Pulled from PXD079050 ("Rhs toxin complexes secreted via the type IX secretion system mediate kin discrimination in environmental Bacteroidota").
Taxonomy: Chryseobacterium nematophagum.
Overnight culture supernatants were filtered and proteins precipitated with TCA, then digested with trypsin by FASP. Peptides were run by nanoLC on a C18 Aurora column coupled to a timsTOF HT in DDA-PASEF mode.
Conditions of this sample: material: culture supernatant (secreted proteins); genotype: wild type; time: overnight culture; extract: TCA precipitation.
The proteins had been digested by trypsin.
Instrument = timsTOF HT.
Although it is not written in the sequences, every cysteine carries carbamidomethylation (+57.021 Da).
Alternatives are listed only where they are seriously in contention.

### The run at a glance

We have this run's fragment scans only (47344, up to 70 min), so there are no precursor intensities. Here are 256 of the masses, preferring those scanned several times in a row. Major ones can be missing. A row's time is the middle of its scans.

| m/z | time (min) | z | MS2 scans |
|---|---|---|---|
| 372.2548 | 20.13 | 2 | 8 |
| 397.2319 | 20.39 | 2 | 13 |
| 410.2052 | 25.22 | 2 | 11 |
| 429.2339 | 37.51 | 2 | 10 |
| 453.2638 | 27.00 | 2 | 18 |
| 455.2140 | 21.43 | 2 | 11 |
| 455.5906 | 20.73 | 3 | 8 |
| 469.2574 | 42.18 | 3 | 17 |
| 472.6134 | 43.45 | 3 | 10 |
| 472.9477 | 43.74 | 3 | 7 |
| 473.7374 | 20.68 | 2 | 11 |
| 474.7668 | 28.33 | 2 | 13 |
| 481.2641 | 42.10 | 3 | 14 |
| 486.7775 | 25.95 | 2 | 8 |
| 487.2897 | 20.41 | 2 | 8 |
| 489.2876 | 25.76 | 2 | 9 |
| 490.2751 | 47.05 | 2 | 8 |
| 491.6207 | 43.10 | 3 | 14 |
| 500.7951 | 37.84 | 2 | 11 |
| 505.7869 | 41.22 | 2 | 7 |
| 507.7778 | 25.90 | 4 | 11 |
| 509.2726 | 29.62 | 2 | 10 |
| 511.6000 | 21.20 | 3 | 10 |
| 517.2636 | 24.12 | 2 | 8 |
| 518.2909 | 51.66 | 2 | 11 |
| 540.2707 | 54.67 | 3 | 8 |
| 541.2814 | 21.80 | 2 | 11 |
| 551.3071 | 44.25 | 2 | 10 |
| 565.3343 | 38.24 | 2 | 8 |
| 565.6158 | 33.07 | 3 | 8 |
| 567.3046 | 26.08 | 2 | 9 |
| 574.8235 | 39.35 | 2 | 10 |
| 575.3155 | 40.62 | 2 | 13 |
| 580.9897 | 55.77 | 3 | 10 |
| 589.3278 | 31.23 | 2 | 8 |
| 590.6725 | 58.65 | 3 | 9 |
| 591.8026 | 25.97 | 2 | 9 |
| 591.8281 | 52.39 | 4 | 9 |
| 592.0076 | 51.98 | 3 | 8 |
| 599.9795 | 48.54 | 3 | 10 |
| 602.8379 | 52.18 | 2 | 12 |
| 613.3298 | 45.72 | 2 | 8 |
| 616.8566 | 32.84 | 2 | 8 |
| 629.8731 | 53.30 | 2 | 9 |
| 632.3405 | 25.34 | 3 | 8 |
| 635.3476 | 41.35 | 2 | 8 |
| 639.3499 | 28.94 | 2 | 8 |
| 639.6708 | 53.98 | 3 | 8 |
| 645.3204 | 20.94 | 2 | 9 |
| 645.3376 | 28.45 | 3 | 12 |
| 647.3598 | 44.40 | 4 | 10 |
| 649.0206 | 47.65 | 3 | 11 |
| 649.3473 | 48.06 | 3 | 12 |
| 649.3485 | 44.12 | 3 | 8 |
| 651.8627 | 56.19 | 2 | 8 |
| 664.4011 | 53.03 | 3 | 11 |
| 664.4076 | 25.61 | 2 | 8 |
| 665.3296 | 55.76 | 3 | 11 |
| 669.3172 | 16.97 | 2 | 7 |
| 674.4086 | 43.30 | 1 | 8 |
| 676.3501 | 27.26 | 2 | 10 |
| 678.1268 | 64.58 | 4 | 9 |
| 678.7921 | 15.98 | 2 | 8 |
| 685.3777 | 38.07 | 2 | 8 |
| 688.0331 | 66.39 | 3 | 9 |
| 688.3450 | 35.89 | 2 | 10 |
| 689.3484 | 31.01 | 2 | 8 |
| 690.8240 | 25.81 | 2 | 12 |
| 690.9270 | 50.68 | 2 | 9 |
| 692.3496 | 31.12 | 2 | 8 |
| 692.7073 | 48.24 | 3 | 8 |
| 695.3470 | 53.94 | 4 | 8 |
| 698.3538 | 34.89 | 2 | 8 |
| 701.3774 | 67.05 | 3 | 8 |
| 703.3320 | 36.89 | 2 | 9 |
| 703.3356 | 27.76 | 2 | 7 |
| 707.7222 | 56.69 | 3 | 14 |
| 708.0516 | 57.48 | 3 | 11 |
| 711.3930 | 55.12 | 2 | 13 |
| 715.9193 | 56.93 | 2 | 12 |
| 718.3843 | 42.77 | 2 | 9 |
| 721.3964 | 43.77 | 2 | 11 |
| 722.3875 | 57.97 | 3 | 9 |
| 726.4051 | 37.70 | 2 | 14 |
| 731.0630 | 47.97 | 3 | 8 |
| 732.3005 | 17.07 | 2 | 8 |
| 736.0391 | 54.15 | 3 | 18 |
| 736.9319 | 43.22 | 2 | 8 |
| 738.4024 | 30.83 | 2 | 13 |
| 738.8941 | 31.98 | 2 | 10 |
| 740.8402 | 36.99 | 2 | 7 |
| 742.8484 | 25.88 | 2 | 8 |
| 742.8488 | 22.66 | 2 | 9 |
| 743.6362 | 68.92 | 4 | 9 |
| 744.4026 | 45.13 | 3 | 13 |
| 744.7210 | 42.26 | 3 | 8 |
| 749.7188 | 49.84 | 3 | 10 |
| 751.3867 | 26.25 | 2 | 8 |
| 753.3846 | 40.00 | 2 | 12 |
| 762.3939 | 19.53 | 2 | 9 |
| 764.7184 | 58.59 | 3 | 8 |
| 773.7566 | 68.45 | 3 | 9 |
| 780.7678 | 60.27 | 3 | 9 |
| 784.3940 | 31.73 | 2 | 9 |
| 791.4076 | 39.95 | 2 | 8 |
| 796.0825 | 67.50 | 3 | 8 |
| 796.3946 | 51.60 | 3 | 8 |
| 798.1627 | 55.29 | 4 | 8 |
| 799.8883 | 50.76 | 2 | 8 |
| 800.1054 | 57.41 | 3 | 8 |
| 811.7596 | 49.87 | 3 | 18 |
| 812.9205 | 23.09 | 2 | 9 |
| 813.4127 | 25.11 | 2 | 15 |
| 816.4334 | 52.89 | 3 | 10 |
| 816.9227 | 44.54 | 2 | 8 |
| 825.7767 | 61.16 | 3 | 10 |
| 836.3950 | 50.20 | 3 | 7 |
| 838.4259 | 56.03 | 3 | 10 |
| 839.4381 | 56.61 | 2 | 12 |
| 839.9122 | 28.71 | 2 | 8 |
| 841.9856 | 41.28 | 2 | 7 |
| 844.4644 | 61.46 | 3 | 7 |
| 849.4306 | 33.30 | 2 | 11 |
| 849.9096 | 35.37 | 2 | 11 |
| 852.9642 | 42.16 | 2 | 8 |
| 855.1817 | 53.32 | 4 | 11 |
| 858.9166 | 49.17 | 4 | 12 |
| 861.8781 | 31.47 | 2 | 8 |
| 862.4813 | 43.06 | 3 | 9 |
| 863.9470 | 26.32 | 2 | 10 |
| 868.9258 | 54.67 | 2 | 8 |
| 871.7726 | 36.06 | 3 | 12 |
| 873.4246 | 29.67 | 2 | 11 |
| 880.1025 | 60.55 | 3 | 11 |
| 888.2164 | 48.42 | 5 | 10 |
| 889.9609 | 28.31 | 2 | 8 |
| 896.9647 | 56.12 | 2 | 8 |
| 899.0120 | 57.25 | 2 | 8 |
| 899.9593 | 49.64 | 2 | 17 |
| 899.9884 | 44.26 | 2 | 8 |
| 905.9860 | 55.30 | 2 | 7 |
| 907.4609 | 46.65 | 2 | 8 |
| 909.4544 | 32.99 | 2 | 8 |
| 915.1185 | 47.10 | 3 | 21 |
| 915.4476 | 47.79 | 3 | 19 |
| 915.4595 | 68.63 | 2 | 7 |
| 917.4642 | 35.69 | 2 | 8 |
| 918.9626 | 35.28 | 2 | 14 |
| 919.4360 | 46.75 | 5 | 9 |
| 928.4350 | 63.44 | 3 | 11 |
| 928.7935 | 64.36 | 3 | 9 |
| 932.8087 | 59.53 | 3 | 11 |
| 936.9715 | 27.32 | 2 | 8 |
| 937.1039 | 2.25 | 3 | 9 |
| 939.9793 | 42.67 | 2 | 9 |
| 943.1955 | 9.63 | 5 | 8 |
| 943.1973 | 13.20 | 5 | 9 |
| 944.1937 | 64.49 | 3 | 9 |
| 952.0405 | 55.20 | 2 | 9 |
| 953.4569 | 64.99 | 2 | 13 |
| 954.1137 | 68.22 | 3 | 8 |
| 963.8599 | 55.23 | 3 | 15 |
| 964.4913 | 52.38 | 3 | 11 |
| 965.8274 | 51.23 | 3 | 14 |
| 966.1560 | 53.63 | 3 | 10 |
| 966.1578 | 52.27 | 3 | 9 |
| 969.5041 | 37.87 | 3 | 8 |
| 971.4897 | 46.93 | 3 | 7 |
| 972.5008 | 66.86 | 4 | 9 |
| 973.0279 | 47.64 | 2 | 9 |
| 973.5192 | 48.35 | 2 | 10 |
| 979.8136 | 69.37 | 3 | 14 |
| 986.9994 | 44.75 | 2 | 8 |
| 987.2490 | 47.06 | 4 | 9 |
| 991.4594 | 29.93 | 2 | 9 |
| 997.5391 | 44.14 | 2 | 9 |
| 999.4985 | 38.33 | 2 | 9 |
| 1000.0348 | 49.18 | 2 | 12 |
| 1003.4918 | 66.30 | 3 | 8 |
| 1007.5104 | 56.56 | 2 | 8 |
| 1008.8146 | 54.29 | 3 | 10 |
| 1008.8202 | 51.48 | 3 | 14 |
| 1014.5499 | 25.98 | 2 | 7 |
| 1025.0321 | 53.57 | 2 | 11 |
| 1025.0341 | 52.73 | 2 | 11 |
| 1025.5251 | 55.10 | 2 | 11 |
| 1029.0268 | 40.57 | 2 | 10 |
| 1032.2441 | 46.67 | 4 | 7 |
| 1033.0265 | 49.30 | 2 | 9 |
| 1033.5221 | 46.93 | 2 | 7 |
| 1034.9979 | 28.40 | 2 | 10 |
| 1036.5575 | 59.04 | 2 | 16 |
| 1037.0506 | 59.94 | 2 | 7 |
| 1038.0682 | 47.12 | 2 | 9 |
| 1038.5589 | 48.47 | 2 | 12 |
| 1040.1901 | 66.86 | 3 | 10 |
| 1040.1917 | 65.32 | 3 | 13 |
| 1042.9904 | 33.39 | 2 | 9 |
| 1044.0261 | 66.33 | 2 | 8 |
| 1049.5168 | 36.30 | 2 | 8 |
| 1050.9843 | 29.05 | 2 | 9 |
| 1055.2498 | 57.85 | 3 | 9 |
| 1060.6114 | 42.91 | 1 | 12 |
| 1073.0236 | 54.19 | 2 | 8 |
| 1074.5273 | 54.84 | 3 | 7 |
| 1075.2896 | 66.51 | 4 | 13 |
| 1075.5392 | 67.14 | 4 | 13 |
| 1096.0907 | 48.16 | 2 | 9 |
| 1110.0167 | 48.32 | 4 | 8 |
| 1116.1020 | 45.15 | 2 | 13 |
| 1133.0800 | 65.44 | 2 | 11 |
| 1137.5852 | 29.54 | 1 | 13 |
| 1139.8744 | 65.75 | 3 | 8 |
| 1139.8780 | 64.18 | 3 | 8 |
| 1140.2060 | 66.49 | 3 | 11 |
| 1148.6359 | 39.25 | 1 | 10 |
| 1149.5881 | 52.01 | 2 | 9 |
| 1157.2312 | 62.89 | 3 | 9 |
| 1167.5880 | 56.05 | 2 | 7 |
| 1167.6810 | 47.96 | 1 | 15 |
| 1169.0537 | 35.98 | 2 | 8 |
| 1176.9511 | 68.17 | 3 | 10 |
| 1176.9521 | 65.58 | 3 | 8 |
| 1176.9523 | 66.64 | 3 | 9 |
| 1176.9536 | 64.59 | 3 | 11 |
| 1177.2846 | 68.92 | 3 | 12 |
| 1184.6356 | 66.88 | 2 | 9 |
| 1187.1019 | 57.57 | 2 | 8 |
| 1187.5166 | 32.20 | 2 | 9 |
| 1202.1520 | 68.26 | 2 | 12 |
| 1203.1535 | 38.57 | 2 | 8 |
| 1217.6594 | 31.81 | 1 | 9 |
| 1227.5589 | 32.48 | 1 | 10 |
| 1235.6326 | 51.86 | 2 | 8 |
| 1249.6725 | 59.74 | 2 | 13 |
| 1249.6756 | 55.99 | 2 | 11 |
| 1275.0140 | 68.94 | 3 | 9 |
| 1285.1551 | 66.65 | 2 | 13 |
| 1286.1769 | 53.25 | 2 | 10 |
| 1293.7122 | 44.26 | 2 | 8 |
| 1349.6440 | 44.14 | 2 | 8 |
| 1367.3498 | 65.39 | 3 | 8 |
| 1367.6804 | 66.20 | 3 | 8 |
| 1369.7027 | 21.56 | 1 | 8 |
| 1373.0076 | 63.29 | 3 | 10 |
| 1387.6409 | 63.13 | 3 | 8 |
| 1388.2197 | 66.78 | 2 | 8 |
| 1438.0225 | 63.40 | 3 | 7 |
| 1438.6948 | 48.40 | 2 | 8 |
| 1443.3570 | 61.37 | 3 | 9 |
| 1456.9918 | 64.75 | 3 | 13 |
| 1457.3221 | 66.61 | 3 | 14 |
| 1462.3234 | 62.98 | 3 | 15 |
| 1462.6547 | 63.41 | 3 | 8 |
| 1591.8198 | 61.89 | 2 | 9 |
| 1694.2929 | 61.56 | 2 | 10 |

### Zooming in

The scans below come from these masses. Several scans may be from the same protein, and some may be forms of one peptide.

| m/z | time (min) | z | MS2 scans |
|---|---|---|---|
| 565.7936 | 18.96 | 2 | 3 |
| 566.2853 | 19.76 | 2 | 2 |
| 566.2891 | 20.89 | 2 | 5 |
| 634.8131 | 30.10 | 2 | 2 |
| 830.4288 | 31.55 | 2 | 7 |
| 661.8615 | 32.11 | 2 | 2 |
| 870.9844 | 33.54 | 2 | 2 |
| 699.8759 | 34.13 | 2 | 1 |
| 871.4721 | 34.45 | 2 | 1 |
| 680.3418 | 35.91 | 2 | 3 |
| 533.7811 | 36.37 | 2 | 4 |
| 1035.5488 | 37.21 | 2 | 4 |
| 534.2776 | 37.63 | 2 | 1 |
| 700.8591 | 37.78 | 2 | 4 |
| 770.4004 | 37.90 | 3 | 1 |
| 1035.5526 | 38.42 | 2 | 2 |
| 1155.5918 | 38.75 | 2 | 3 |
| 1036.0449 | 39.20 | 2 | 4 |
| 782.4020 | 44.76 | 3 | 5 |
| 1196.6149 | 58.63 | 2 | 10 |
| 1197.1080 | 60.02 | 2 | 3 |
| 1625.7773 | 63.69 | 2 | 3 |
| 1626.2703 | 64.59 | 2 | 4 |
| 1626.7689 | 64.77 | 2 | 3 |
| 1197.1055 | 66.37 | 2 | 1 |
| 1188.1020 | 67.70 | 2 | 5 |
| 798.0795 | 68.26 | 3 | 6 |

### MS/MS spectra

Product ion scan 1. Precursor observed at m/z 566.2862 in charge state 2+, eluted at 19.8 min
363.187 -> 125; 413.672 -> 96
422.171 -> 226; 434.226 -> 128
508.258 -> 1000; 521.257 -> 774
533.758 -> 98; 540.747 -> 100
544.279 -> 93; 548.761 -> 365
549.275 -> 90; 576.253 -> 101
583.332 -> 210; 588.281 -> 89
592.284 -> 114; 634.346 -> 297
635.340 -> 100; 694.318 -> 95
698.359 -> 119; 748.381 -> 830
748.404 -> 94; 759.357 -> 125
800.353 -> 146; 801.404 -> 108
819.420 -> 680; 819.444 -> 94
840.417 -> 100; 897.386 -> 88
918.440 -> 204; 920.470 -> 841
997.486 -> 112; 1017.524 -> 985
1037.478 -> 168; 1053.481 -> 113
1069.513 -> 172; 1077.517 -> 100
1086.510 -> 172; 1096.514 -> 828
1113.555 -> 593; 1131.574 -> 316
Peptide: NPTANISASQ[Deamidated]K (0.98)
Protein: Thiol-activated cytolysin (D1632_04110, A0A3M7LGC3)
Peaks accounted for: 363.187 (y3), 434.226 (y4), 521.257 (y5), 634.346 (y6), 748.381 (y7), 801.404 (y8-H2O), 819.420 (y8), 920.470 (y9), 1017.524 (y10)

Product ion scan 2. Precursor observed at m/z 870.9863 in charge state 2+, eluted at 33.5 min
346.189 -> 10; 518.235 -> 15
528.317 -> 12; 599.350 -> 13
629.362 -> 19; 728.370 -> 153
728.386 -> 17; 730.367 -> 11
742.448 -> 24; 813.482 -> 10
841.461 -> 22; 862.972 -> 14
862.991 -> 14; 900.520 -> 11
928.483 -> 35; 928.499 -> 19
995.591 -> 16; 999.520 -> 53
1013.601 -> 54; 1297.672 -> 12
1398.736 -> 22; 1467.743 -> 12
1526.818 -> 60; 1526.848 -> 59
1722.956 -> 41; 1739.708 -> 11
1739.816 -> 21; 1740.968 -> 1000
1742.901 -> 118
Peptide: TIKTGQLASIPIGDNGR (0.99)
Protein: Thiol-activated cytolysin (D1632_04110, A0A3M7LGC3)
Peaks accounted for: 346.189 (y3), 518.235 (y5), 629.362 (b6), 728.370 (y7), 742.448 (b7), 813.482 (b8), 841.461 (y8), 900.520 (b9), 928.483 (y9), 995.591 (b10-H2O), 999.520 (y10), 1013.601 (b10), 1297.672 (y13), 1398.736 (y14), 1526.818 (y15), 1740.968 (precursor)

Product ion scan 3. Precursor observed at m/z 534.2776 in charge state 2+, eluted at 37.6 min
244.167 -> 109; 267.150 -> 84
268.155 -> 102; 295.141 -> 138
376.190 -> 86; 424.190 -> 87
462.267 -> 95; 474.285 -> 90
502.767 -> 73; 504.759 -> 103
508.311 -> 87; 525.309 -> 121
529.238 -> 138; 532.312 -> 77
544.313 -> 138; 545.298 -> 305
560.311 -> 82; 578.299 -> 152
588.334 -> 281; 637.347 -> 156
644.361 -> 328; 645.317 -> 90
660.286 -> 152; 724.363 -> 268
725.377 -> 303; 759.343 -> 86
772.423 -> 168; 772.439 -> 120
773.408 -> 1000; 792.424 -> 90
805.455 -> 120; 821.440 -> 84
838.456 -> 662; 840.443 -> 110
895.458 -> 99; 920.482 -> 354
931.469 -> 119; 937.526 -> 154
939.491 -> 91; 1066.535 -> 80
Peptide: FFEVSVN[Deamidated]PK (0.90)
Protein: Thiol-activated cytolysin (D1632_04110, A0A3M7LGC3)
Peaks accounted for: 244.167 (y2), 267.150 (a2), 295.141 (b2), 376.190 (int. FEV), 424.190 (b3), 545.298 (y5), 644.361 (y6), 773.408 (y7), 920.482 (y8)

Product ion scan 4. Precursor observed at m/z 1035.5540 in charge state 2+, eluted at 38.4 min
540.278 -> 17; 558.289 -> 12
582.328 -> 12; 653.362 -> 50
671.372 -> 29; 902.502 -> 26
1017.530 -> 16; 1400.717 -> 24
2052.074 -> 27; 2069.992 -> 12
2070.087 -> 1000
Peptide: TGQLASIPIGDN[Deamidated]GRNSIEVK (0.55); else something unlisted (0.45)
Protein: Thiol-activated cytolysin (D1632_04110, A0A3M7LGC3), if the peptide is right
Peaks accounted for: 540.278 (b6-H2O), 558.289 (b6), 653.362 (b7-H2O), 671.372 (b7), 902.502 (y8), 1017.530 (y9), 2070.087 (precursor)

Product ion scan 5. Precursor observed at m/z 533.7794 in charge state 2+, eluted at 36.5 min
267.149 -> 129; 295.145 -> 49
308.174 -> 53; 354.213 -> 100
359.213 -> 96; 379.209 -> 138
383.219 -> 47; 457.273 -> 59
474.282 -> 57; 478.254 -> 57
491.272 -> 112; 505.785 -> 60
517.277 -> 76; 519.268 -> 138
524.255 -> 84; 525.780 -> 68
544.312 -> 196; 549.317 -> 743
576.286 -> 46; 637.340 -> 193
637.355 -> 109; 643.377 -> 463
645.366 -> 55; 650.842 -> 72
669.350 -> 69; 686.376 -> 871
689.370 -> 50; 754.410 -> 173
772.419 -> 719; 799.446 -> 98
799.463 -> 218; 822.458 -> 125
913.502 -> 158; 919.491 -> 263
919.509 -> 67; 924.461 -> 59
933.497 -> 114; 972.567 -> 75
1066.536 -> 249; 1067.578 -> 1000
Relative to scan 3, this peptide measures about 1.00 Da lighter. Recurring here: that scan's b2. Shifted by that mass: scan 3's y5 to 544.312, y6 to 643.377, y7 to 772.419, y8 to 919.491.
Peptide: FFEVSVNPK (0.99)
Protein: Thiol-activated cytolysin (D1632_04110, A0A3M7LGC3)
Peaks accounted for: 267.149 (a2), 295.145 (b2), 457.273 (y4), 544.312 (y5), 643.377 (y6), 754.410 (y7-H2O), 772.419 (y7), 919.491 (y8)

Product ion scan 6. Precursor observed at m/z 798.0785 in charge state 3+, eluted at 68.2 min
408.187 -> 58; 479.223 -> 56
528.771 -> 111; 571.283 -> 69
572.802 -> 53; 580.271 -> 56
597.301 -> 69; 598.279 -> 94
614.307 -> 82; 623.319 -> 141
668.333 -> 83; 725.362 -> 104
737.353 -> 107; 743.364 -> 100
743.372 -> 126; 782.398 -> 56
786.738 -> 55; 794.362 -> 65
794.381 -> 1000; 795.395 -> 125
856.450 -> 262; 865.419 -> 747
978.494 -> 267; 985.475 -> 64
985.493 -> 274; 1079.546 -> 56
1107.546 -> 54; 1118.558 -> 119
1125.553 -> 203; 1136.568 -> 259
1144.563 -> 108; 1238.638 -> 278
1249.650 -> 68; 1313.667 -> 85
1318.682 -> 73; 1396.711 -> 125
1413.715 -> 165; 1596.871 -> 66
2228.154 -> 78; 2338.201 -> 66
Peptide: QLGGSATAGLEASLGTLAGNFDSVR (0.90)
Protein: Thiol-activated cytolysin (D1632_04110, A0A3M7LGC3)
Peaks accounted for: 597.301 (b7-H2O), 598.279 (b7-NH3), 623.319 (y5), 668.333 (b8-H2O), 725.362 (b9-H2O), 737.353 (y6), 743.372 (b9), 794.381 (y7), 856.450 (b10), 865.419 (y8), 978.494 (y9), 985.493 (b11), 1079.546 (y10), 1118.558 (y11-H2O), 1125.553 (b13-H2O), 1136.568 (y11), 1238.638 (b14-H2O), 1249.650 (y12), 1313.667 (b15), 1318.682 (y13-H2O), 1396.711 (b16-H2O)

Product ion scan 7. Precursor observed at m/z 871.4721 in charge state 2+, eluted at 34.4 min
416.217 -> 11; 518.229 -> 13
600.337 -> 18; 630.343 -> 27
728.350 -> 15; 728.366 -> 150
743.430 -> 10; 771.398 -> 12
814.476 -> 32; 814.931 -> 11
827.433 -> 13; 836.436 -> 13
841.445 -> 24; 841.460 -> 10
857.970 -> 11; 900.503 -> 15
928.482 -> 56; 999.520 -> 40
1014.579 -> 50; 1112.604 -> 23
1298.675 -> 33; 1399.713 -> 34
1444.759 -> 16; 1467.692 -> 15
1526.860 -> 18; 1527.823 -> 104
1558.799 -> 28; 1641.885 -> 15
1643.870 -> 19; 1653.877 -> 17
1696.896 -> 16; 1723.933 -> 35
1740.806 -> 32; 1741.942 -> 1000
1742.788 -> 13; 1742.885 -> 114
Relative to scan 2, this peptide measures about 0.97 Da heavier. Shared peaks include that scan's y5, y7, y8, y9 and y10. Shifted by that mass: scan 2's b6 to 630.343, b7 to 743.430, b10 to 1014.579, y14 to 1399.713, y15 to 1527.823.
Peptide: TIKTGQ[Deamidated]LASIPIGDNGR (0.95)
Protein: Thiol-activated cytolysin (D1632_04110, A0A3M7LGC3)
Peaks accounted for: 416.217 (int. KTGQ[Deamidated]), 518.229 (y5), 630.343 (b6), 728.366 (y7), 743.430 (b7), 814.476 (b8), 841.460 (y8), 928.482 (y9), 999.520 (y10), 1014.579 (b10), 1112.604 (y11), 1298.675 (y13), 1399.713 (y14), 1527.823 (y15), 1741.942 (precursor)

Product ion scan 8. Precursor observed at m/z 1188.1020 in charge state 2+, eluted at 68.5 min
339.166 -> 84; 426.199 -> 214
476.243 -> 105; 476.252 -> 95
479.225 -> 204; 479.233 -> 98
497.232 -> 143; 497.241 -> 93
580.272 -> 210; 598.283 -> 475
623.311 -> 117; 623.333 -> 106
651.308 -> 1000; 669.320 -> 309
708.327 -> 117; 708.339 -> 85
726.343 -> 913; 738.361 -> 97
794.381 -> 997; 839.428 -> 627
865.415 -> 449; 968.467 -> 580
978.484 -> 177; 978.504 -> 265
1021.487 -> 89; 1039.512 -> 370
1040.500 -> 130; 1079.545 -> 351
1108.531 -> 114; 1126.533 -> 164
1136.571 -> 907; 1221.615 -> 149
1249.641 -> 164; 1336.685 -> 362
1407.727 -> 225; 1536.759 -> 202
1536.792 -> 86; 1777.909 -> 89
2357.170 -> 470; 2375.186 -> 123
Relative to scan 6, the neutral mass is about 17.02 Da lighter. Recurring here: that scan's y5, y7, y8, y9, y10, y11 and y12. Shifted by that mass: that scan's b9 to 726.343, b10 to 839.428, b11 to 968.467.
Peptide: [Gln->pyro-Glu]-QLGGSATAGLEASLGTLAGNFDSVR (0.99)
Protein: Thiol-activated cytolysin (D1632_04110, A0A3M7LGC3)
Peaks accounted for: 339.166 (b4), 426.199 (b5), 476.243 (y4), 479.225 (b6-H2O), 497.232 (b6), 580.272 (b7-H2O), 598.283 (b7), 623.311 (y5), 651.308 (b8-H2O), 669.320 (b8), 708.327 (b9-H2O), 726.343 (b9), 794.381 (y7), 839.428 (b10), 865.415 (y8), 968.467 (b11), 978.504 (y9), 1021.487 (b12-H2O), 1039.512 (b12), 1079.545 (y10), 1108.531 (b13-H2O), 1126.533 (b13), 1136.571 (y11), 1221.615 (b14-H2O), 1249.641 (y12), 1336.685 (y13), 1407.727 (y14), 1536.759 (y15), 1777.909 (y18), 2375.186 (precursor)

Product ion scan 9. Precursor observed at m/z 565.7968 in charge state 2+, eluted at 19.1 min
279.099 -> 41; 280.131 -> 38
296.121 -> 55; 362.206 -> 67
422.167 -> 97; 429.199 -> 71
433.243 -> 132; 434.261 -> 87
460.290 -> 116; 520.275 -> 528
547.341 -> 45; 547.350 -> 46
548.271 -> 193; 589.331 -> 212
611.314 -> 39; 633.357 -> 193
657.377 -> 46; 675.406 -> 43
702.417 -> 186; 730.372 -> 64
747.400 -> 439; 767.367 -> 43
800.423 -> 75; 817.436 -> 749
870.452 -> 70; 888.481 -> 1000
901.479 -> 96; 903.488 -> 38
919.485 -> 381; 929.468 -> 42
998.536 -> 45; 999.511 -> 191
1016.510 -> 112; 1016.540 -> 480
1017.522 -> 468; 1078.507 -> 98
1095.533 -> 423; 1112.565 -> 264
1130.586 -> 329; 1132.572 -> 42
Relative to scan 1, this peptide measures about 0.98 Da lighter. Moved by the same mass: scan 1's y3 to 362.206, y4 to 433.243, y5 to 520.275, y6 to 633.357, y7 to 747.400.
Peptide: NPTANISASQK (0.99)
Protein: Thiol-activated cytolysin (D1632_04110, A0A3M7LGC3)
Peaks accounted for: 296.121 (b3-NH3), 362.206 (y3), 433.243 (y4), 520.275 (y5), 611.314 (b6), 633.357 (y6), 730.372 (y7-NH3), 747.400 (y7), 800.423 (y8-H2O), 901.479 (y9-H2O), 919.485 (y9), 998.536 (y10-H2O), 999.511 (y10-NH3), 1016.540 (y10), 1130.586 (precursor)

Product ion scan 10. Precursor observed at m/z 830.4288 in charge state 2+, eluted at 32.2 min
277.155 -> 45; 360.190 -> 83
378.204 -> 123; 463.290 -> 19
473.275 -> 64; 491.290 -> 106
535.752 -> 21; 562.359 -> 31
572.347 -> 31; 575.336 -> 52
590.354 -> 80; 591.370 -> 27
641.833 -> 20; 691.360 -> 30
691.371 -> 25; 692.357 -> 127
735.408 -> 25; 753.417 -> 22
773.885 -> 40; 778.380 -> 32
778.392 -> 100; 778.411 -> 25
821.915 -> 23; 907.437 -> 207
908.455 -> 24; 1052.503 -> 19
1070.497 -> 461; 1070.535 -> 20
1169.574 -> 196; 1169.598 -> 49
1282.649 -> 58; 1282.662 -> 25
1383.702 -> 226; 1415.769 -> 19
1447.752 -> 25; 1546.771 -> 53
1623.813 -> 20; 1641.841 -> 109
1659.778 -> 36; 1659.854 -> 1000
Peptide: LYTLVYESDEKATK (0.99)
Protein: Thiol-activated cytolysin (D1632_04110, A0A3M7LGC3)
Peaks accounted for: 277.155 (b2), 360.190 (b3-H2O), 378.204 (b3), 463.290 (a4), 473.275 (b4-H2O), 491.290 (b4), 535.752 (y9++), 562.359 (a5), 572.347 (b5-H2O), 590.354 (b5), 641.833 (y11++), 691.360 (y6), 692.357 (y12++), 735.408 (b6-H2O), 753.417 (b6), 773.885 (y13++), 778.392 (y7), 821.915 (precursor-NH3++), 907.437 (y8), 1052.503 (y9-H2O), 1070.497 (y9), 1169.574 (y10), 1282.649 (y11), 1383.702 (y12), 1546.771 (y13), 1659.854 (precursor)

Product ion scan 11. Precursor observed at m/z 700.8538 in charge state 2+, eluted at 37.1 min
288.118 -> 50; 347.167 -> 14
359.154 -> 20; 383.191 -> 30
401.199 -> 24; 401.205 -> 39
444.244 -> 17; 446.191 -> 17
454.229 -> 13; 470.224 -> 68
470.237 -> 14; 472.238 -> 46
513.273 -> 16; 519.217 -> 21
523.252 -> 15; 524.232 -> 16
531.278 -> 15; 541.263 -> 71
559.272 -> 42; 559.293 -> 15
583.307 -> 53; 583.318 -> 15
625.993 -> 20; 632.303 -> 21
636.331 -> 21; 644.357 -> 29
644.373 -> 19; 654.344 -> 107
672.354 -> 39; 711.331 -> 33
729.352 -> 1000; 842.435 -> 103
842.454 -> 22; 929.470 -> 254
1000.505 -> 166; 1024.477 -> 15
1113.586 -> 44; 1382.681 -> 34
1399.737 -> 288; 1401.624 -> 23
Peptide: TGQ[Deamidated]LASIPIGDN[Deamidated]GR (0.95)
Protein: Thiol-activated cytolysin (D1632_04110, A0A3M7LGC3)
Peaks accounted for: 288.118 (b3), 347.167 (y3), 383.191 (b4-H2O), 401.205 (b4), 444.244 (a5), 454.229 (b5-H2O), 472.238 (b5), 519.217 (y5), 531.278 (a6), 541.263 (b6-H2O), 559.272 (b6), 632.303 (y6), 644.357 (a7), 654.344 (b7-H2O), 672.354 (b7), 711.331 (y7-H2O), 729.352 (y7), 842.435 (y8), 929.470 (y9), 1000.505 (y10), 1113.586 (y11)

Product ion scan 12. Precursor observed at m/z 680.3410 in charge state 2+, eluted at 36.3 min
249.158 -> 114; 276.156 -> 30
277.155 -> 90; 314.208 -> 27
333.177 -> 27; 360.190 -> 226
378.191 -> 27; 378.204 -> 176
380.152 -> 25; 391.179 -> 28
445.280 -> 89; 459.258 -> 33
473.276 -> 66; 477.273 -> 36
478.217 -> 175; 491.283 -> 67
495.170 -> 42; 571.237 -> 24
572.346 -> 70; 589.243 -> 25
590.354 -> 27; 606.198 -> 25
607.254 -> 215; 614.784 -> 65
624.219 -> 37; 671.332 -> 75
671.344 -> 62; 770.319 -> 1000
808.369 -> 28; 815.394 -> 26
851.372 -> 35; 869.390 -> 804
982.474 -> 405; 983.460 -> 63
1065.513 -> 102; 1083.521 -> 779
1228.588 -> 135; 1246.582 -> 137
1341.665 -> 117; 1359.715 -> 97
Relative to scan 10, the neutral mass is about 300.18 Da lighter. Shared peaks include that scan's b2, b3, b4 and b5. Moved by the same mass: scan 10's y6 to 391.179 (y3 here), y7 to 478.217 (y4 here), y8 to 607.254 (y5 here), y9 to 770.319 (y6 here), y10 to 869.390 (y7 here).
Peptide: LYTLVYESDEK (0.99)
Protein: Thiol-activated cytolysin (D1632_04110, A0A3M7LGC3)
Peaks accounted for: 249.158 (a2), 276.156 (y2), 277.155 (b2), 314.208 (int. TLV), 360.190 (b3-H2O), 378.204 (b3), 391.179 (y3), 473.276 (b4-H2O), 477.273 (int. YTLV), 478.217 (y4), 491.283 (b4), 495.170 (int. YESD), 572.346 (b5-H2O), 589.243 (y5-H2O), 590.354 (b5), 607.254 (y5), 614.784 (y10-H2O++), 671.332 (precursor-H2O++), 770.319 (y6), 851.372 (y7-H2O), 869.390 (y7), 982.474 (y8), 1065.513 (y9-H2O), 1083.521 (y9), 1228.588 (y10-H2O), 1246.582 (y10)

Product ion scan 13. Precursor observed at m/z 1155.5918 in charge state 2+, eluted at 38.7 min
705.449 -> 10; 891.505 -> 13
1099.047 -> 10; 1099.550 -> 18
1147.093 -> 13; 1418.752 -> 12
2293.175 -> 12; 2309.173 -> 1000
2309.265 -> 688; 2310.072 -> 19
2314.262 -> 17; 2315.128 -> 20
Peptide: IEQ[Deamidated]ALNFAYKNPTANISASQ[Deamidated]K (0.10); else IEQALN[Deamidated]FAYKNPTANISASQK as its M+1 isotope (0.05); else IEQALNFAYKNPTAN[Deamidated]ISASQ[Deamidated]K (0.05); else IEQALN[Deamidated]FAYKNPTANISASQ[Deamidated]K (0.05); else something unlisted (0.75)
Protein: Thiol-activated cytolysin (D1632_04110, A0A3M7LGC3), if the peptide is right
Peaks accounted for under the best match: 1099.047 (y20++), 1099.550 (y20++ M+1), 1147.093 (precursor-NH3++)

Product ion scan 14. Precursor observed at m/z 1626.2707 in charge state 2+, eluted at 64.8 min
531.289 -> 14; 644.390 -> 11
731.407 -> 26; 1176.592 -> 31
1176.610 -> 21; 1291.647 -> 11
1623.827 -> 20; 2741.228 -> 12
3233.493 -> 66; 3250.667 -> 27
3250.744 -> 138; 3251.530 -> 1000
Peptide: VQTALQSMLN[Deamidated]GFYDSGTNFPANYSIDIQR (0.35); else VQ[Deamidated]TALQSMLNGFYDSGTNFPANYSIDIQR (0.10); else VQTALQ[Deamidated]SMLNGFYDSGTNFPANYSIDIQR (0.10); else something unlisted (0.45)
Too few site-determining ions to place the modification firmly.
Protein: Thiol-activated cytolysin (D1632_04110, A0A3M7LGC3), if the peptide is right
Peaks accounted for under the best match: 531.289 (y4), 731.407 (y6), 1176.592 (y10), 1291.647 (b12), 3251.530 (precursor)

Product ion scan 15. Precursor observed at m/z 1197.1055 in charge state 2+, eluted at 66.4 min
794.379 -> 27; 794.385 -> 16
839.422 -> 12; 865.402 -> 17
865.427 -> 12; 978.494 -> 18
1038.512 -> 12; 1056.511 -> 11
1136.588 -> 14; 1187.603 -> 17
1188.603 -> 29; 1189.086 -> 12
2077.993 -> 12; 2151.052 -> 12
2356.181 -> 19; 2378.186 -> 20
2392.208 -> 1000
Peptide: QLGGSATAGLEASLGTLAGNFDSVR as its M+1 isotope (0.85); else Q[Deamidated]LGGSATAGLEASLGTLAGNFDSVR (0.05)
Either deamidation, or the instrument picked a heavier isotope.
Protein: Thiol-activated cytolysin (D1632_04110, A0A3M7LGC3)
Peaks accounted for under the best match: 794.379 (y7), 839.422 (b10-NH3), 865.427 (y8), 978.494 (y9), 1038.512 (b12-H2O), 1056.511 (b12), 1136.588 (y11), 1187.603 (precursor-H2O++), 2151.052 (y23), 2392.208 (precursor)

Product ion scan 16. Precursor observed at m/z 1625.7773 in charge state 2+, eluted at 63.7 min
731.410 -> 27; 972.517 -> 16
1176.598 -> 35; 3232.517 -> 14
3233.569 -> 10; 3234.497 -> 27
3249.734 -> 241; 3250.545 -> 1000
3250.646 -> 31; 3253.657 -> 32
Peptide: VQTALQSMLNGFYDSGTNFPANYSIDIQR (0.60); else something unlisted (0.40)
Protein: Thiol-activated cytolysin (D1632_04110, A0A3M7LGC3), if the peptide is right
Peaks accounted for: 731.410 (y6), 972.517 (b9), 1176.598 (y10), 3250.545 (precursor)

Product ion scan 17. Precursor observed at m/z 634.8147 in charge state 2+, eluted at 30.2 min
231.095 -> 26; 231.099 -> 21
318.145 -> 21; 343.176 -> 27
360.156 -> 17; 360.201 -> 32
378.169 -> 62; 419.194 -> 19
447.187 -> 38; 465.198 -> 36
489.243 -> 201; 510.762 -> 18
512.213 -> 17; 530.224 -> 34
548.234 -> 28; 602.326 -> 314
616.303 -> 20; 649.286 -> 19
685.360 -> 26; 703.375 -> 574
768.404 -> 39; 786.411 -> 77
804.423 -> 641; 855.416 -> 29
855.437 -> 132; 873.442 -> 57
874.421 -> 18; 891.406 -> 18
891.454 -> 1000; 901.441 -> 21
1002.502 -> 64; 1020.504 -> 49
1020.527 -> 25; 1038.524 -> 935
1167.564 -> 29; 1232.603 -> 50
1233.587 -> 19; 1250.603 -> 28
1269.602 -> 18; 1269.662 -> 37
Peptide: TEFSTTLQ[Deamidated]NAR (0.99)
Protein: Thiol-activated cytolysin (D1632_04110, A0A3M7LGC3)
Peaks accounted for: 231.099 (b2), 343.176 (y3-NH3), 360.156 (b3-H2O), 360.201 (y3), 378.169 (b3), 447.187 (b4-H2O), 465.198 (b4), 489.243 (y4), 510.762 (y9-H2O++), 548.234 (b5-H2O), 602.326 (y5), 649.286 (b6-H2O), 685.360 (y6-H2O), 703.375 (y6), 786.411 (y7-H2O), 804.423 (y7), 873.442 (y8-H2O), 874.421 (y8-NH3), 891.406 (b8-H2O), 891.454 (y8), 1020.504 (y9-H2O), 1038.524 (y9), 1167.564 (y10)

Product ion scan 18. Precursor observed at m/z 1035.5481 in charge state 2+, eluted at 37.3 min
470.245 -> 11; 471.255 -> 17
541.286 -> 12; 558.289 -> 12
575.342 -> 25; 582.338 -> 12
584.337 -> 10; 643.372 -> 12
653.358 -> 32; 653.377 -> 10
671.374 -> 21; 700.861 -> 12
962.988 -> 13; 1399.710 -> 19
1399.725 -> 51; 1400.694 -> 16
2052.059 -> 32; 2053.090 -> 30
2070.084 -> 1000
Peptide: TGQLASIPIGDN[Deamidated]GRNSIEVK (0.20); else TGQLASIPIGDNGRN[Deamidated]SIEVK (0.15); else something unlisted (0.65)
Too few site-determining ions to place the modification firmly.
Protein: Thiol-activated cytolysin (D1632_04110, A0A3M7LGC3), if the peptide is right
Peaks accounted for under the best match: 471.255 (b5), 558.289 (b6), 575.342 (y5), 653.358 (b7-H2O), 671.374 (b7), 1399.725 (y13), 2070.084 (precursor)

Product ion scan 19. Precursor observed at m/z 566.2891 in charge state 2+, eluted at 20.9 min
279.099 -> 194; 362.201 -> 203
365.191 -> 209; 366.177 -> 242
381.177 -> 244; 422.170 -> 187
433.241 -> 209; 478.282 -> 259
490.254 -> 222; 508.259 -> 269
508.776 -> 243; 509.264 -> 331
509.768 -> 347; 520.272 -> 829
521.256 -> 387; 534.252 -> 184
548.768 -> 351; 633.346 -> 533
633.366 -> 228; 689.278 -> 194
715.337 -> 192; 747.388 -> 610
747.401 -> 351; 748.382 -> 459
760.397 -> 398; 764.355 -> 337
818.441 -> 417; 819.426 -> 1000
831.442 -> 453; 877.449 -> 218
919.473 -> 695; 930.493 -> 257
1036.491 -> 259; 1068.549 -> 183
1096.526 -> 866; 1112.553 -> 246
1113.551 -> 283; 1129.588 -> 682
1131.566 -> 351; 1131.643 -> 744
Peptide: NPTANISASQK as its M+1 isotope (0.45); else N[Deamidated]PTANISASQK (0.25); else NPTAN[Deamidated]ISASQK (0.15); else something unlisted (0.15)
Protein: Thiol-activated cytolysin (D1632_04110, A0A3M7LGC3)
Peaks accounted for under the best match: 362.201 (y3), 366.177 (b4-H2O), 433.241 (y4), 508.776 (y10++), 520.272 (y5), 633.366 (y6), 747.401 (y7), 818.441 (y8), 919.473 (y9)

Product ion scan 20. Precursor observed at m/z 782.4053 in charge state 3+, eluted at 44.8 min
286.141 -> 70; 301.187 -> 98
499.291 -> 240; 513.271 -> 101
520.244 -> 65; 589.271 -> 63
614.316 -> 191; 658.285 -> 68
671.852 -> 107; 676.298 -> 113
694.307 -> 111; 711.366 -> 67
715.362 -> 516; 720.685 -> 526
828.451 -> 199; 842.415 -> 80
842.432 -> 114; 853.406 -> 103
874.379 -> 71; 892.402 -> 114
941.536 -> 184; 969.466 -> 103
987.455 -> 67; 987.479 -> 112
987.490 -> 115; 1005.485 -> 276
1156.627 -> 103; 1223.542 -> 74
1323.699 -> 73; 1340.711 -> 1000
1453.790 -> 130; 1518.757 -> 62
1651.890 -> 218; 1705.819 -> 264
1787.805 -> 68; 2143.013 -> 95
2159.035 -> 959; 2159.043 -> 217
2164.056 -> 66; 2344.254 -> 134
Peptide: VDAFSSSPTIPSSQLITDPTPGK (0.99)
Protein: Thiol-activated cytolysin (D1632_04110, A0A3M7LGC3)
Peaks accounted for: 286.141 (b3), 301.187 (y3), 499.291 (y5), 513.271 (int. PSSQL), 520.244 (b5), 589.271 (b6-H2O), 614.316 (y6), 676.298 (b7-H2O), 694.307 (b7), 715.362 (y7), 828.451 (y8), 892.402 (b9), 941.536 (y9), 987.479 (b10-H2O), 1005.485 (b10), 1156.627 (y11), 1323.699 (y13-NH3), 1340.711 (y13), 1453.790 (y14), 1651.890 (y16)

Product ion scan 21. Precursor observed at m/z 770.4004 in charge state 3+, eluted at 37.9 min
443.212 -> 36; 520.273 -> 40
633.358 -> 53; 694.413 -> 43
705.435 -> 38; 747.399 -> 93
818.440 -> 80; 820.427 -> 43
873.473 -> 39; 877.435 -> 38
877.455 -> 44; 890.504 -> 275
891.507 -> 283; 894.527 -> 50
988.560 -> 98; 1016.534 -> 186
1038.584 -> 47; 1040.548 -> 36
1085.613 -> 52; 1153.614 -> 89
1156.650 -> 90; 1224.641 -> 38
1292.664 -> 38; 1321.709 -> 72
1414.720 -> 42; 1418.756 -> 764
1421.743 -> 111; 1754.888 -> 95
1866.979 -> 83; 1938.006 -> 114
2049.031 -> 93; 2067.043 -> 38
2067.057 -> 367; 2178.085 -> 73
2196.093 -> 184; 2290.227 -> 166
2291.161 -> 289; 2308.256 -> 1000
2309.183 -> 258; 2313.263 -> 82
Compared with scan 9, this peptide measures about 1178.60 Da heavier. Recurring here: scan 9's y5, y6, y7 and y10.
Peptide: IEQ[Deamidated]ALNFAYKNPTANISASQK (0.50); else IEQALNFAYKNPTANISASQK as its M+1 isotope (0.45)
Either deamidation, or the instrument picked a heavier isotope.
Protein: Thiol-activated cytolysin (D1632_04110, A0A3M7LGC3)
Peaks accounted for under the best match: 443.212 (b4), 520.273 (y5), 633.358 (y6), 747.399 (y7), 818.440 (y8), 820.427 (y15++), 877.455 (y16++), 1016.534 (y10), 1421.743 (y13), 1866.979 (y17), 1938.006 (y18), 2049.031 (y19-H2O), 2067.057 (y19), 2178.085 (y20-H2O), 2196.093 (y20), 2309.183 (precursor)

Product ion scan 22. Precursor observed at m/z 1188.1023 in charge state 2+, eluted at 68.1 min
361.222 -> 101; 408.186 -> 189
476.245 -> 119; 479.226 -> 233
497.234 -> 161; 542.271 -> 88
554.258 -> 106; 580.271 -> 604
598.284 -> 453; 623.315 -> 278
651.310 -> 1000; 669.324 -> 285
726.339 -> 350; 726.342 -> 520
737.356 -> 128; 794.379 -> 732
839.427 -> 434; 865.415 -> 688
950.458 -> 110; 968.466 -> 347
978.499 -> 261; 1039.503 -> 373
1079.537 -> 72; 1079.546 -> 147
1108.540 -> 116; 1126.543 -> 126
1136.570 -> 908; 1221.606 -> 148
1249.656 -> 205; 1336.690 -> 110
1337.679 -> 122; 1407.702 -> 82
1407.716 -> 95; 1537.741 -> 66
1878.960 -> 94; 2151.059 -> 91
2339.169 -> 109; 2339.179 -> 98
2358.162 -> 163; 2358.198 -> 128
Same precursor as scan 8 and at about the same time. Shared peaks include that scan's y7, y8, y9, y10, y11, y12, y13 and y14.
Peptide: [Gln->pyro-Glu]-QLGGSATAGLEASLGTLAGNFDSVR (0.99)
Protein: Thiol-activated cytolysin (D1632_04110, A0A3M7LGC3)
Peaks accounted for: 361.222 (y3), 408.186 (b5-H2O), 476.245 (y4), 479.226 (b6-H2O), 497.234 (b6), 580.271 (b7-H2O), 598.284 (b7), 623.315 (y5), 651.310 (b8-H2O), 669.324 (b8), 726.342 (b9), 737.356 (y6), 794.379 (y7), 839.427 (b10), 865.415 (y8), 950.458 (b11-H2O), 968.466 (b11), 978.499 (y9), 1039.503 (b12), 1079.546 (y10), 1108.540 (b13-H2O), 1126.543 (b13), 1136.570 (y11), 1221.606 (b14-H2O), 1249.656 (y12), 1336.690 (y13), 1407.716 (y14), 1878.960 (y19), 2151.059 (y23)

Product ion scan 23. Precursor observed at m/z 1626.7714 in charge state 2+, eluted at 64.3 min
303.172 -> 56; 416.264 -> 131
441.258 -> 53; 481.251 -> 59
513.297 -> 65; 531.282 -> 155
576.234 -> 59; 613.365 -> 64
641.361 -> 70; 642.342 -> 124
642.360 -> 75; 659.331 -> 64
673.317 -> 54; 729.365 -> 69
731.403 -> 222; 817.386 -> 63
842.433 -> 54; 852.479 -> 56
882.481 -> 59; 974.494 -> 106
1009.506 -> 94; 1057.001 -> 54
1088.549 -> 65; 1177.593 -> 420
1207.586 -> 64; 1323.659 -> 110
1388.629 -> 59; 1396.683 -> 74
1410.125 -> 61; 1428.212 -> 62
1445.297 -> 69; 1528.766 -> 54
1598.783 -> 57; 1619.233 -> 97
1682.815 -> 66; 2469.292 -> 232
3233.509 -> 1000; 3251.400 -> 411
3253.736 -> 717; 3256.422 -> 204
Peptide: VQTALQ[Deamidated]SMLN[Deamidated]GFYDSGTNFPANYSIDIQR (0.35); else VQTALQ[Deamidated]SMLNGFYDSGTNFPANYSIDIQR as its M+1 isotope (0.25); else VQTALQSMLN[Deamidated]GFYDSGTNFPANYSIDIQR as its M+1 isotope (0.20); else something unlisted (0.20)
Either deamidation, or the instrument picked a heavier isotope.
Protein: Thiol-activated cytolysin (D1632_04110, A0A3M7LGC3)
Peaks accounted for under the best match: 303.172 (y2), 416.264 (y3), 513.297 (b5), 531.282 (y4), 642.342 (b6), 729.365 (b7), 731.403 (y6), 1088.549 (b10), 1323.659 (y11), 1682.815 (y15)

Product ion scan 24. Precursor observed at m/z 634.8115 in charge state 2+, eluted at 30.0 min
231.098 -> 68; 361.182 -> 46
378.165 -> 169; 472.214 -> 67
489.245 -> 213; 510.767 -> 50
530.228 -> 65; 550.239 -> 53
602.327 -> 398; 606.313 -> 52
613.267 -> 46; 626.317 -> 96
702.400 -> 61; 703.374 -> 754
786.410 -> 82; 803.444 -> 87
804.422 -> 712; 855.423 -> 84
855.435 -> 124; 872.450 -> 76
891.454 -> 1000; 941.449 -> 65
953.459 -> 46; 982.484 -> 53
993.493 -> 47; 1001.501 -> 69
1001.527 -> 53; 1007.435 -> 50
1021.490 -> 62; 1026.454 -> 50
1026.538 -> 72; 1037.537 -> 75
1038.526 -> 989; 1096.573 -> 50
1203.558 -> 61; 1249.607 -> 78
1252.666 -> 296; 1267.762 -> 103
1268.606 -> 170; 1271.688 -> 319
The same precursor as scan 17 and at about the same time. A modification may sit on another residue here, which would move the fragments between the two sites. The peaks in common include scan 17's b2, b3, y4, y5, y6, y7, y8 and y9.
Peptide: TEFSTTLQN[Deamidated]AR (0.75); else TEFSTTLQ[Deamidated]NAR (0.15)
Too few site-determining ions to place the modification firmly.
Protein: Thiol-activated cytolysin (D1632_04110, A0A3M7LGC3)
Peaks accounted for under the best match: 231.098 (b2), 361.182 (y3), 378.165 (b3), 472.214 (y4-NH3), 489.245 (y4), 602.327 (y5), 703.374 (y6), 786.410 (y7-H2O), 804.422 (y7), 891.454 (y8), 1021.490 (y9-NH3), 1038.526 (y9), 1268.606 (precursor)

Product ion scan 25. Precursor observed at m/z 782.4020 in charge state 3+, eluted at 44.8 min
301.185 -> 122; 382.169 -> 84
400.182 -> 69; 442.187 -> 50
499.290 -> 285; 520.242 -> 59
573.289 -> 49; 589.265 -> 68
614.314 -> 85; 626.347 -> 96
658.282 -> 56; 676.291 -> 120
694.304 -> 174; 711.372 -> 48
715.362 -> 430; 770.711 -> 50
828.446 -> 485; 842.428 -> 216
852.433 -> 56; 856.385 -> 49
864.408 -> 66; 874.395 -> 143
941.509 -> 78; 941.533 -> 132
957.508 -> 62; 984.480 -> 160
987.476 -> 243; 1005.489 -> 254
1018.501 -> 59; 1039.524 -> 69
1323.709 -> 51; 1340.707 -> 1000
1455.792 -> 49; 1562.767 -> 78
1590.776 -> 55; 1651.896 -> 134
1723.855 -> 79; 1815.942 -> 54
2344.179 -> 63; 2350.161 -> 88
The same precursor as scan 20 and at about the same time. The peaks in common include scan 20's y3, y5, y6, y7, y8, y9, y13 and y16.
Peptide: VDAFSSSPTIPSSQLITDPTPGK (0.90)
Protein: Thiol-activated cytolysin (D1632_04110, A0A3M7LGC3)
Peaks accounted for: 301.185 (y3), 400.182 (int. PSSQ), 499.290 (y5), 520.242 (b5), 589.265 (b6-H2O), 614.314 (y6), 626.347 (int. PSSQLI), 676.291 (b7-H2O), 694.304 (b7), 715.362 (y7), 828.446 (y8), 874.395 (b9-H2O), 941.533 (y9), 987.476 (b10-H2O), 1005.489 (b10), 1340.707 (y13), 1651.896 (y16)

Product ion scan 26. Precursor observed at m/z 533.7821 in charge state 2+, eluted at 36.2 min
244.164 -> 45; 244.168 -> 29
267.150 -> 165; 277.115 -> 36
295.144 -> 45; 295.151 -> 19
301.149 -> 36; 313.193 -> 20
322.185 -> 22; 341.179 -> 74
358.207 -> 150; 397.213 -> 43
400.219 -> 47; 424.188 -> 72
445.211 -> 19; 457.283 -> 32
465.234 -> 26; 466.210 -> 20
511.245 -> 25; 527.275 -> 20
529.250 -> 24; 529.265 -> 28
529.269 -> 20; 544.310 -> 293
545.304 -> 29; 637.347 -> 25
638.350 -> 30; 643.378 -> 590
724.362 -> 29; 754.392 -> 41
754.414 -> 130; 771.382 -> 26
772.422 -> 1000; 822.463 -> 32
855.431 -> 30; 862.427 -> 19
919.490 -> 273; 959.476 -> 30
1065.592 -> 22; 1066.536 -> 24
Same precursor as scan 5 and at about the same time. Recurring here: scan 5's b2, y4, y5, y6, y7 and y8.
Peptide: FFEVSVNPK (0.99)
Protein: Thiol-activated cytolysin (D1632_04110, A0A3M7LGC3)
Peaks accounted for: 244.164 (y2), 267.150 (a2), 295.144 (b2), 301.149 (int. SVN), 341.179 (y3-NH3), 358.207 (y3), 400.219 (int. VSVN), 424.188 (b3), 457.283 (y4), 544.310 (y5), 643.378 (y6), 754.414 (y7-H2O), 772.422 (y7), 919.490 (y8)

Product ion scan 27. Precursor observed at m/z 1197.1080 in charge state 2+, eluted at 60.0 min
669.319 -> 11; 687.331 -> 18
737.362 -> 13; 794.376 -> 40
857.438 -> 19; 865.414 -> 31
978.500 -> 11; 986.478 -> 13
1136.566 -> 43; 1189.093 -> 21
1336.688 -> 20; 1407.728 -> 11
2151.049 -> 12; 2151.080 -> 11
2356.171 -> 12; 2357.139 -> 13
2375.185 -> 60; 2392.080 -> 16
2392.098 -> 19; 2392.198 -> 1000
Compared with scan 6, this peptide measures about 0.99 Da heavier. The peaks in common include scan 6's y6, y7, y8, y9 and y11. Shifted by that mass: scan 6's b10 to 857.438, b11 to 986.478.
Peptide: Q[Deamidated]LGGSATAGLEASLGTLAGNFDSVR (0.85); else something unlisted (0.15)
Protein: Thiol-activated cytolysin (D1632_04110, A0A3M7LGC3)
Peaks accounted for: 669.319 (b8-H2O), 687.331 (b8), 737.362 (y6), 794.376 (y7), 857.438 (b10), 865.414 (y8), 978.500 (y9), 986.478 (b11), 1136.566 (y11), 1336.688 (y13), 1407.728 (y14), 2151.080 (y23)

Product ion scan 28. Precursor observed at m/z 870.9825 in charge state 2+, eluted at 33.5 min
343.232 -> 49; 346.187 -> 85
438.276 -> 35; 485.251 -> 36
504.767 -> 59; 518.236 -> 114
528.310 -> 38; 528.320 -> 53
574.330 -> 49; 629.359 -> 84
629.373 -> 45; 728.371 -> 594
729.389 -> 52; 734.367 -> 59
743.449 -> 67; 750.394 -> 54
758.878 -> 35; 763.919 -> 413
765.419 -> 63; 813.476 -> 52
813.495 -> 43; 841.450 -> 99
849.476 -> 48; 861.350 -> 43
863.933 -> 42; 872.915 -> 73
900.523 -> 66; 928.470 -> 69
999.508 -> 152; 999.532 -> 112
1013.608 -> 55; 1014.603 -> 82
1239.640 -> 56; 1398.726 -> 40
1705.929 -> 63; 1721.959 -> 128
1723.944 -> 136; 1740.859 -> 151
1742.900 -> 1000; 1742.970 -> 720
The same precursor as scan 2 and at about the same time. Recurring here: scan 2's b10, y3, y5, y7, y8, y9, y10 and y14.
Peptide: TIKTGQLASIPIGDNGR (0.99)
Protein: Thiol-activated cytolysin (D1632_04110, A0A3M7LGC3)
Peaks accounted for: 343.232 (b3), 346.187 (y3), 518.236 (y5), 629.359 (b6), 728.371 (y7), 763.919 (y15++), 813.476 (b8), 841.450 (y8), 900.523 (b9), 928.470 (y9), 999.532 (y10), 1013.608 (b10), 1398.726 (y14)

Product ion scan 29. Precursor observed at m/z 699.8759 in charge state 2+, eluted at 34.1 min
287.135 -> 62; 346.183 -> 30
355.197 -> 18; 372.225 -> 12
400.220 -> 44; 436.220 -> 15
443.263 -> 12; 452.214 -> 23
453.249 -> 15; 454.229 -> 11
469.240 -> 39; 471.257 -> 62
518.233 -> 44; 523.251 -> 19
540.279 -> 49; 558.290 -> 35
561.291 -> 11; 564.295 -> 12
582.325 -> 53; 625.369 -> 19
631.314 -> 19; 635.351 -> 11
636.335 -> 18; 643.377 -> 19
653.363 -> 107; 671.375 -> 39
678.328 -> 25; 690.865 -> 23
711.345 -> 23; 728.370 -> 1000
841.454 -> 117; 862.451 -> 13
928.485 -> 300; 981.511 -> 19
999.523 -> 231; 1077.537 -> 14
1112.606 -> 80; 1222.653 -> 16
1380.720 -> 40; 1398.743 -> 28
Against scan 28, the neutral mass is about 342.21 Da lighter. Recurring here: scan 28's y3, y5, y7, y8, y9 and y10. Shifted by that mass: that scan's b8 to 471.257 (b5 here).
Peptide: TGQLASIPIGDNGR (0.99)
Protein: Thiol-activated cytolysin (D1632_04110, A0A3M7LGC3)
Peaks accounted for: 287.135 (b3), 346.183 (y3), 372.225 (a4), 400.220 (b4), 443.263 (a5), 453.249 (b5-H2O), 454.229 (b5-NH3), 471.257 (b5), 518.233 (y5), 540.279 (b6-H2O), 558.290 (b6), 631.314 (y6), 643.377 (a7), 653.363 (b7-H2O), 671.375 (b7), 690.865 (precursor-H2O++), 711.345 (y7-NH3), 728.370 (y7), 841.454 (y8), 928.485 (y9), 981.511 (y10-H2O), 999.523 (y10), 1112.606 (y11), 1222.653 (y12-H2O), 1398.743 (precursor)

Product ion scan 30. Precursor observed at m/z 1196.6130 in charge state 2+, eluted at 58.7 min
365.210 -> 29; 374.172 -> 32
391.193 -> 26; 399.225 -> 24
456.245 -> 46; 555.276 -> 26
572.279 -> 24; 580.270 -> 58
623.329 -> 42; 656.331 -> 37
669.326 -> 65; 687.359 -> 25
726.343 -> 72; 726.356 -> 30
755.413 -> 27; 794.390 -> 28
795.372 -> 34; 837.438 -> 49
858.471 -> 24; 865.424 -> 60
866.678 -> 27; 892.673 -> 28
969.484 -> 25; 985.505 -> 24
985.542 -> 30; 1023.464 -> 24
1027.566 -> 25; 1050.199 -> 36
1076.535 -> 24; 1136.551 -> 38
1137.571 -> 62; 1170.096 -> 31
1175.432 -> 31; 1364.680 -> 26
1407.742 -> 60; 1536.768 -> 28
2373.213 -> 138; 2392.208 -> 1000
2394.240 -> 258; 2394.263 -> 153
The same neutral mass as scan 6, at another charge, but 10 min earlier. Recurring here: that scan's b11, y5, y7, y8 and y11.
Peptide: QLGGSATAGLEASLGTLAGNFDSVR (0.60); else something unlisted (0.40)
Protein: Thiol-activated cytolysin (D1632_04110, A0A3M7LGC3), if the peptide is right
Peaks accounted for: 623.329 (y5), 669.326 (b8-NH3), 726.343 (b9-NH3), 794.390 (y7), 865.424 (y8), 985.505 (b11), 1136.551 (y11), 1407.742 (y14), 1536.768 (y15)

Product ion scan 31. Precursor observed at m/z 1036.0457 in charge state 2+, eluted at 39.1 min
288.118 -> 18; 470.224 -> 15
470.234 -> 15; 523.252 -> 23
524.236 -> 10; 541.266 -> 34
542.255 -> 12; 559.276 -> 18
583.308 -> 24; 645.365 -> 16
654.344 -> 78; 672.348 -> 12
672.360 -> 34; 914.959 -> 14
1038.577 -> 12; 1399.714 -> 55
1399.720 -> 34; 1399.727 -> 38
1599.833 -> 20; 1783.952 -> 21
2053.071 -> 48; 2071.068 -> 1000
Peptide: TGQ[Deamidated]LASIPIGDN[Deamidated]GRNSIEVK (0.40); else TGQ[Deamidated]LASIPIGDNGRN[Deamidated]SIEVK (0.15); else something unlisted (0.45)
Too few site-determining ions to place the modification firmly.
Protein: Thiol-activated cytolysin (D1632_04110, A0A3M7LGC3), if the peptide is right
Peaks accounted for under the best match: 288.118 (b3), 541.266 (b6-H2O), 542.255 (b6-NH3), 559.276 (b6), 654.344 (b7-H2O), 672.360 (b7), 1399.720 (y13), 1599.833 (y15), 1783.952 (y17), 2071.068 (precursor)

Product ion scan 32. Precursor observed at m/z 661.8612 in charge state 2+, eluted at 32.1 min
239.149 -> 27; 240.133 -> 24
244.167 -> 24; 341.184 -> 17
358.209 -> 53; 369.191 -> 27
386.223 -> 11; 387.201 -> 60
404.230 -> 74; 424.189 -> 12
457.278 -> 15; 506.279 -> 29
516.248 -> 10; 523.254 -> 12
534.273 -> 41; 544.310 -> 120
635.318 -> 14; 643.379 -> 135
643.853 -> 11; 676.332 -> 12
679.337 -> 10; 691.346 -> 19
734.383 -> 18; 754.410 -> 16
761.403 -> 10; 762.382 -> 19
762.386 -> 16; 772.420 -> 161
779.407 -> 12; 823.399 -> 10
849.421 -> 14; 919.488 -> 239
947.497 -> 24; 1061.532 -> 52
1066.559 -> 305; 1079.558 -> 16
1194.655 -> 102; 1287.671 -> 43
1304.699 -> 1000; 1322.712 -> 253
Compared with scan 26, this peptide measures about 256.16 Da heavier. Recurring here: that scan's y2, y3, y4, y5, y6, y7 and y8.
Peptide: QKFFEVSVNPK (0.99)
Protein: Thiol-activated cytolysin (D1632_04110, A0A3M7LGC3)
Peaks accounted for: 239.149 (b2-H2O), 240.133 (b2-NH3), 244.167 (y2), 341.184 (y3-NH3), 358.209 (y3), 386.223 (b3-H2O), 387.201 (b3-NH3), 404.230 (b3), 424.189 (int. FFE), 457.278 (y4), 523.254 (int. FFEV), 534.273 (b4-NH3), 544.310 (y5), 643.379 (y6), 754.410 (y7-H2O), 761.403 (b6-H2O), 762.382 (b6-NH3), 772.420 (y7), 779.407 (b6), 849.421 (b7-NH3), 919.488 (y8), 947.497 (b8-H2O), 1066.559 (y9), 1079.558 (b9), 1194.655 (y10), 1322.712 (precursor)

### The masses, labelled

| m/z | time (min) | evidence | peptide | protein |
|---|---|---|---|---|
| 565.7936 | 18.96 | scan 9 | NPTANISASQK | Thiol-activated cytolysin (A0A3M7LGC3) |
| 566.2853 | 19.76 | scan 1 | NPTANISASQ[Deamidated]K | Thiol-activated cytolysin (A0A3M7LGC3) |
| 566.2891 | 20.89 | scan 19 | NPTANISASQK as its M+1 isotope (modification uncertain) | Thiol-activated cytolysin (A0A3M7LGC3) |
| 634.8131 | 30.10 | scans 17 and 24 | TEFSTTLQ[Deamidated]NAR | Thiol-activated cytolysin (A0A3M7LGC3) |
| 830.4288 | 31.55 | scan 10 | LYTLVYESDEKATK | Thiol-activated cytolysin (A0A3M7LGC3) |
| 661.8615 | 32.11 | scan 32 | QKFFEVSVNPK | Thiol-activated cytolysin (A0A3M7LGC3) |
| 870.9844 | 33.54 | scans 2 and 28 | TIKTGQLASIPIGDNGR | Thiol-activated cytolysin (A0A3M7LGC3) |
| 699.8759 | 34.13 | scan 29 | TGQLASIPIGDNGR | Thiol-activated cytolysin (A0A3M7LGC3) |
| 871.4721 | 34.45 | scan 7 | TIKTGQ[Deamidated]LASIPIGDNGR | Thiol-activated cytolysin (A0A3M7LGC3) |
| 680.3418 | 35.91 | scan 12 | LYTLVYESDEK | Thiol-activated cytolysin (A0A3M7LGC3) |
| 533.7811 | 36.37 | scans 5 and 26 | FFEVSVNPK | Thiol-activated cytolysin (A0A3M7LGC3) |
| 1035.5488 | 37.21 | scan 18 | TGQLASIPIGDN[Deamidated]GRNSIEVK (only a guess) | Thiol-activated cytolysin (A0A3M7LGC3), if the peptide is right |
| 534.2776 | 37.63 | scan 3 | FFEVSVN[Deamidated]PK | Thiol-activated cytolysin (A0A3M7LGC3) |
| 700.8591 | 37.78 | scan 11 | TGQ[Deamidated]LASIPIGDN[Deamidated]GR | Thiol-activated cytolysin (A0A3M7LGC3) |
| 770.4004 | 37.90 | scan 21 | IEQ[Deamidated]ALNFAYKNPTANISASQK (uncertain) | Thiol-activated cytolysin (A0A3M7LGC3) |
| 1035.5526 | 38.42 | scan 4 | TGQLASIPIGDN[Deamidated]GRNSIEVK (uncertain) | Thiol-activated cytolysin (A0A3M7LGC3), if the peptide is right |
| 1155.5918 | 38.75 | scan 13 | IEQ[Deamidated]ALNFAYKNPTANISASQ[Deamidated]K (only a guess) | Thiol-activated cytolysin (A0A3M7LGC3), if the peptide is right |
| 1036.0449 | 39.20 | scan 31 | TGQ[Deamidated]LASIPIGDN[Deamidated]GRNSIEVK (only a guess) | Thiol-activated cytolysin (A0A3M7LGC3), if the peptide is right |
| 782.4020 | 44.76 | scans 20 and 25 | VDAFSSSPTIPSSQLITDPTPGK | Thiol-activated cytolysin (A0A3M7LGC3) |
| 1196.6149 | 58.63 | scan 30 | QLGGSATAGLEASLGTLAGNFDSVR (uncertain) | Thiol-activated cytolysin (A0A3M7LGC3), if the peptide is right |
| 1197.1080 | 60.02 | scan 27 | Q[Deamidated]LGGSATAGLEASLGTLAGNFDSVR | Thiol-activated cytolysin (A0A3M7LGC3) |
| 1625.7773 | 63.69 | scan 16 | VQTALQSMLNGFYDSGTNFPANYSIDIQR (uncertain) | Thiol-activated cytolysin (A0A3M7LGC3), if the peptide is right |
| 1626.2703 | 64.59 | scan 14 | VQTALQSMLN[Deamidated]GFYDSGTNFPANYSIDIQR (only a guess) | Thiol-activated cytolysin (A0A3M7LGC3), if the peptide is right |
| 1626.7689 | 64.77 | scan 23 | VQTALQ[Deamidated]SMLN[Deamidated]GFYDSGTNFPANYSIDIQR (uncertain) | Thiol-activated cytolysin (A0A3M7LGC3) |
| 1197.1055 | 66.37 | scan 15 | QLGGSATAGLEASLGTLAGNFDSVR as its M+1 isotope | Thiol-activated cytolysin (A0A3M7LGC3) |
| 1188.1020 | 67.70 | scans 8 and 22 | [Gln->pyro-Glu]-QLGGSATAGLEASLGTLAGNFDSVR | Thiol-activated cytolysin (A0A3M7LGC3) |
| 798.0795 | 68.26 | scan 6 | QLGGSATAGLEASLGTLAGNFDSVR | Thiol-activated cytolysin (A0A3M7LGC3) |

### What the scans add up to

- Scans 1, 2, 3, 5, 6, 7, 8, 9, 10, 11, 12, 15, 17, 19, 20, 21, 22, 23, 24, 25, 26, 27, 28, 29 and 32: 12 peptides of Thiol-activated cytolysin (D1632_04110, A0A3M7LGC3). These scans cover residues 101-117, 124-175, 219-229, 269-314 and 319-343 of its 535 residues. Scans 4, 13, 14, 16, 18, 30 and 31 may belong here too.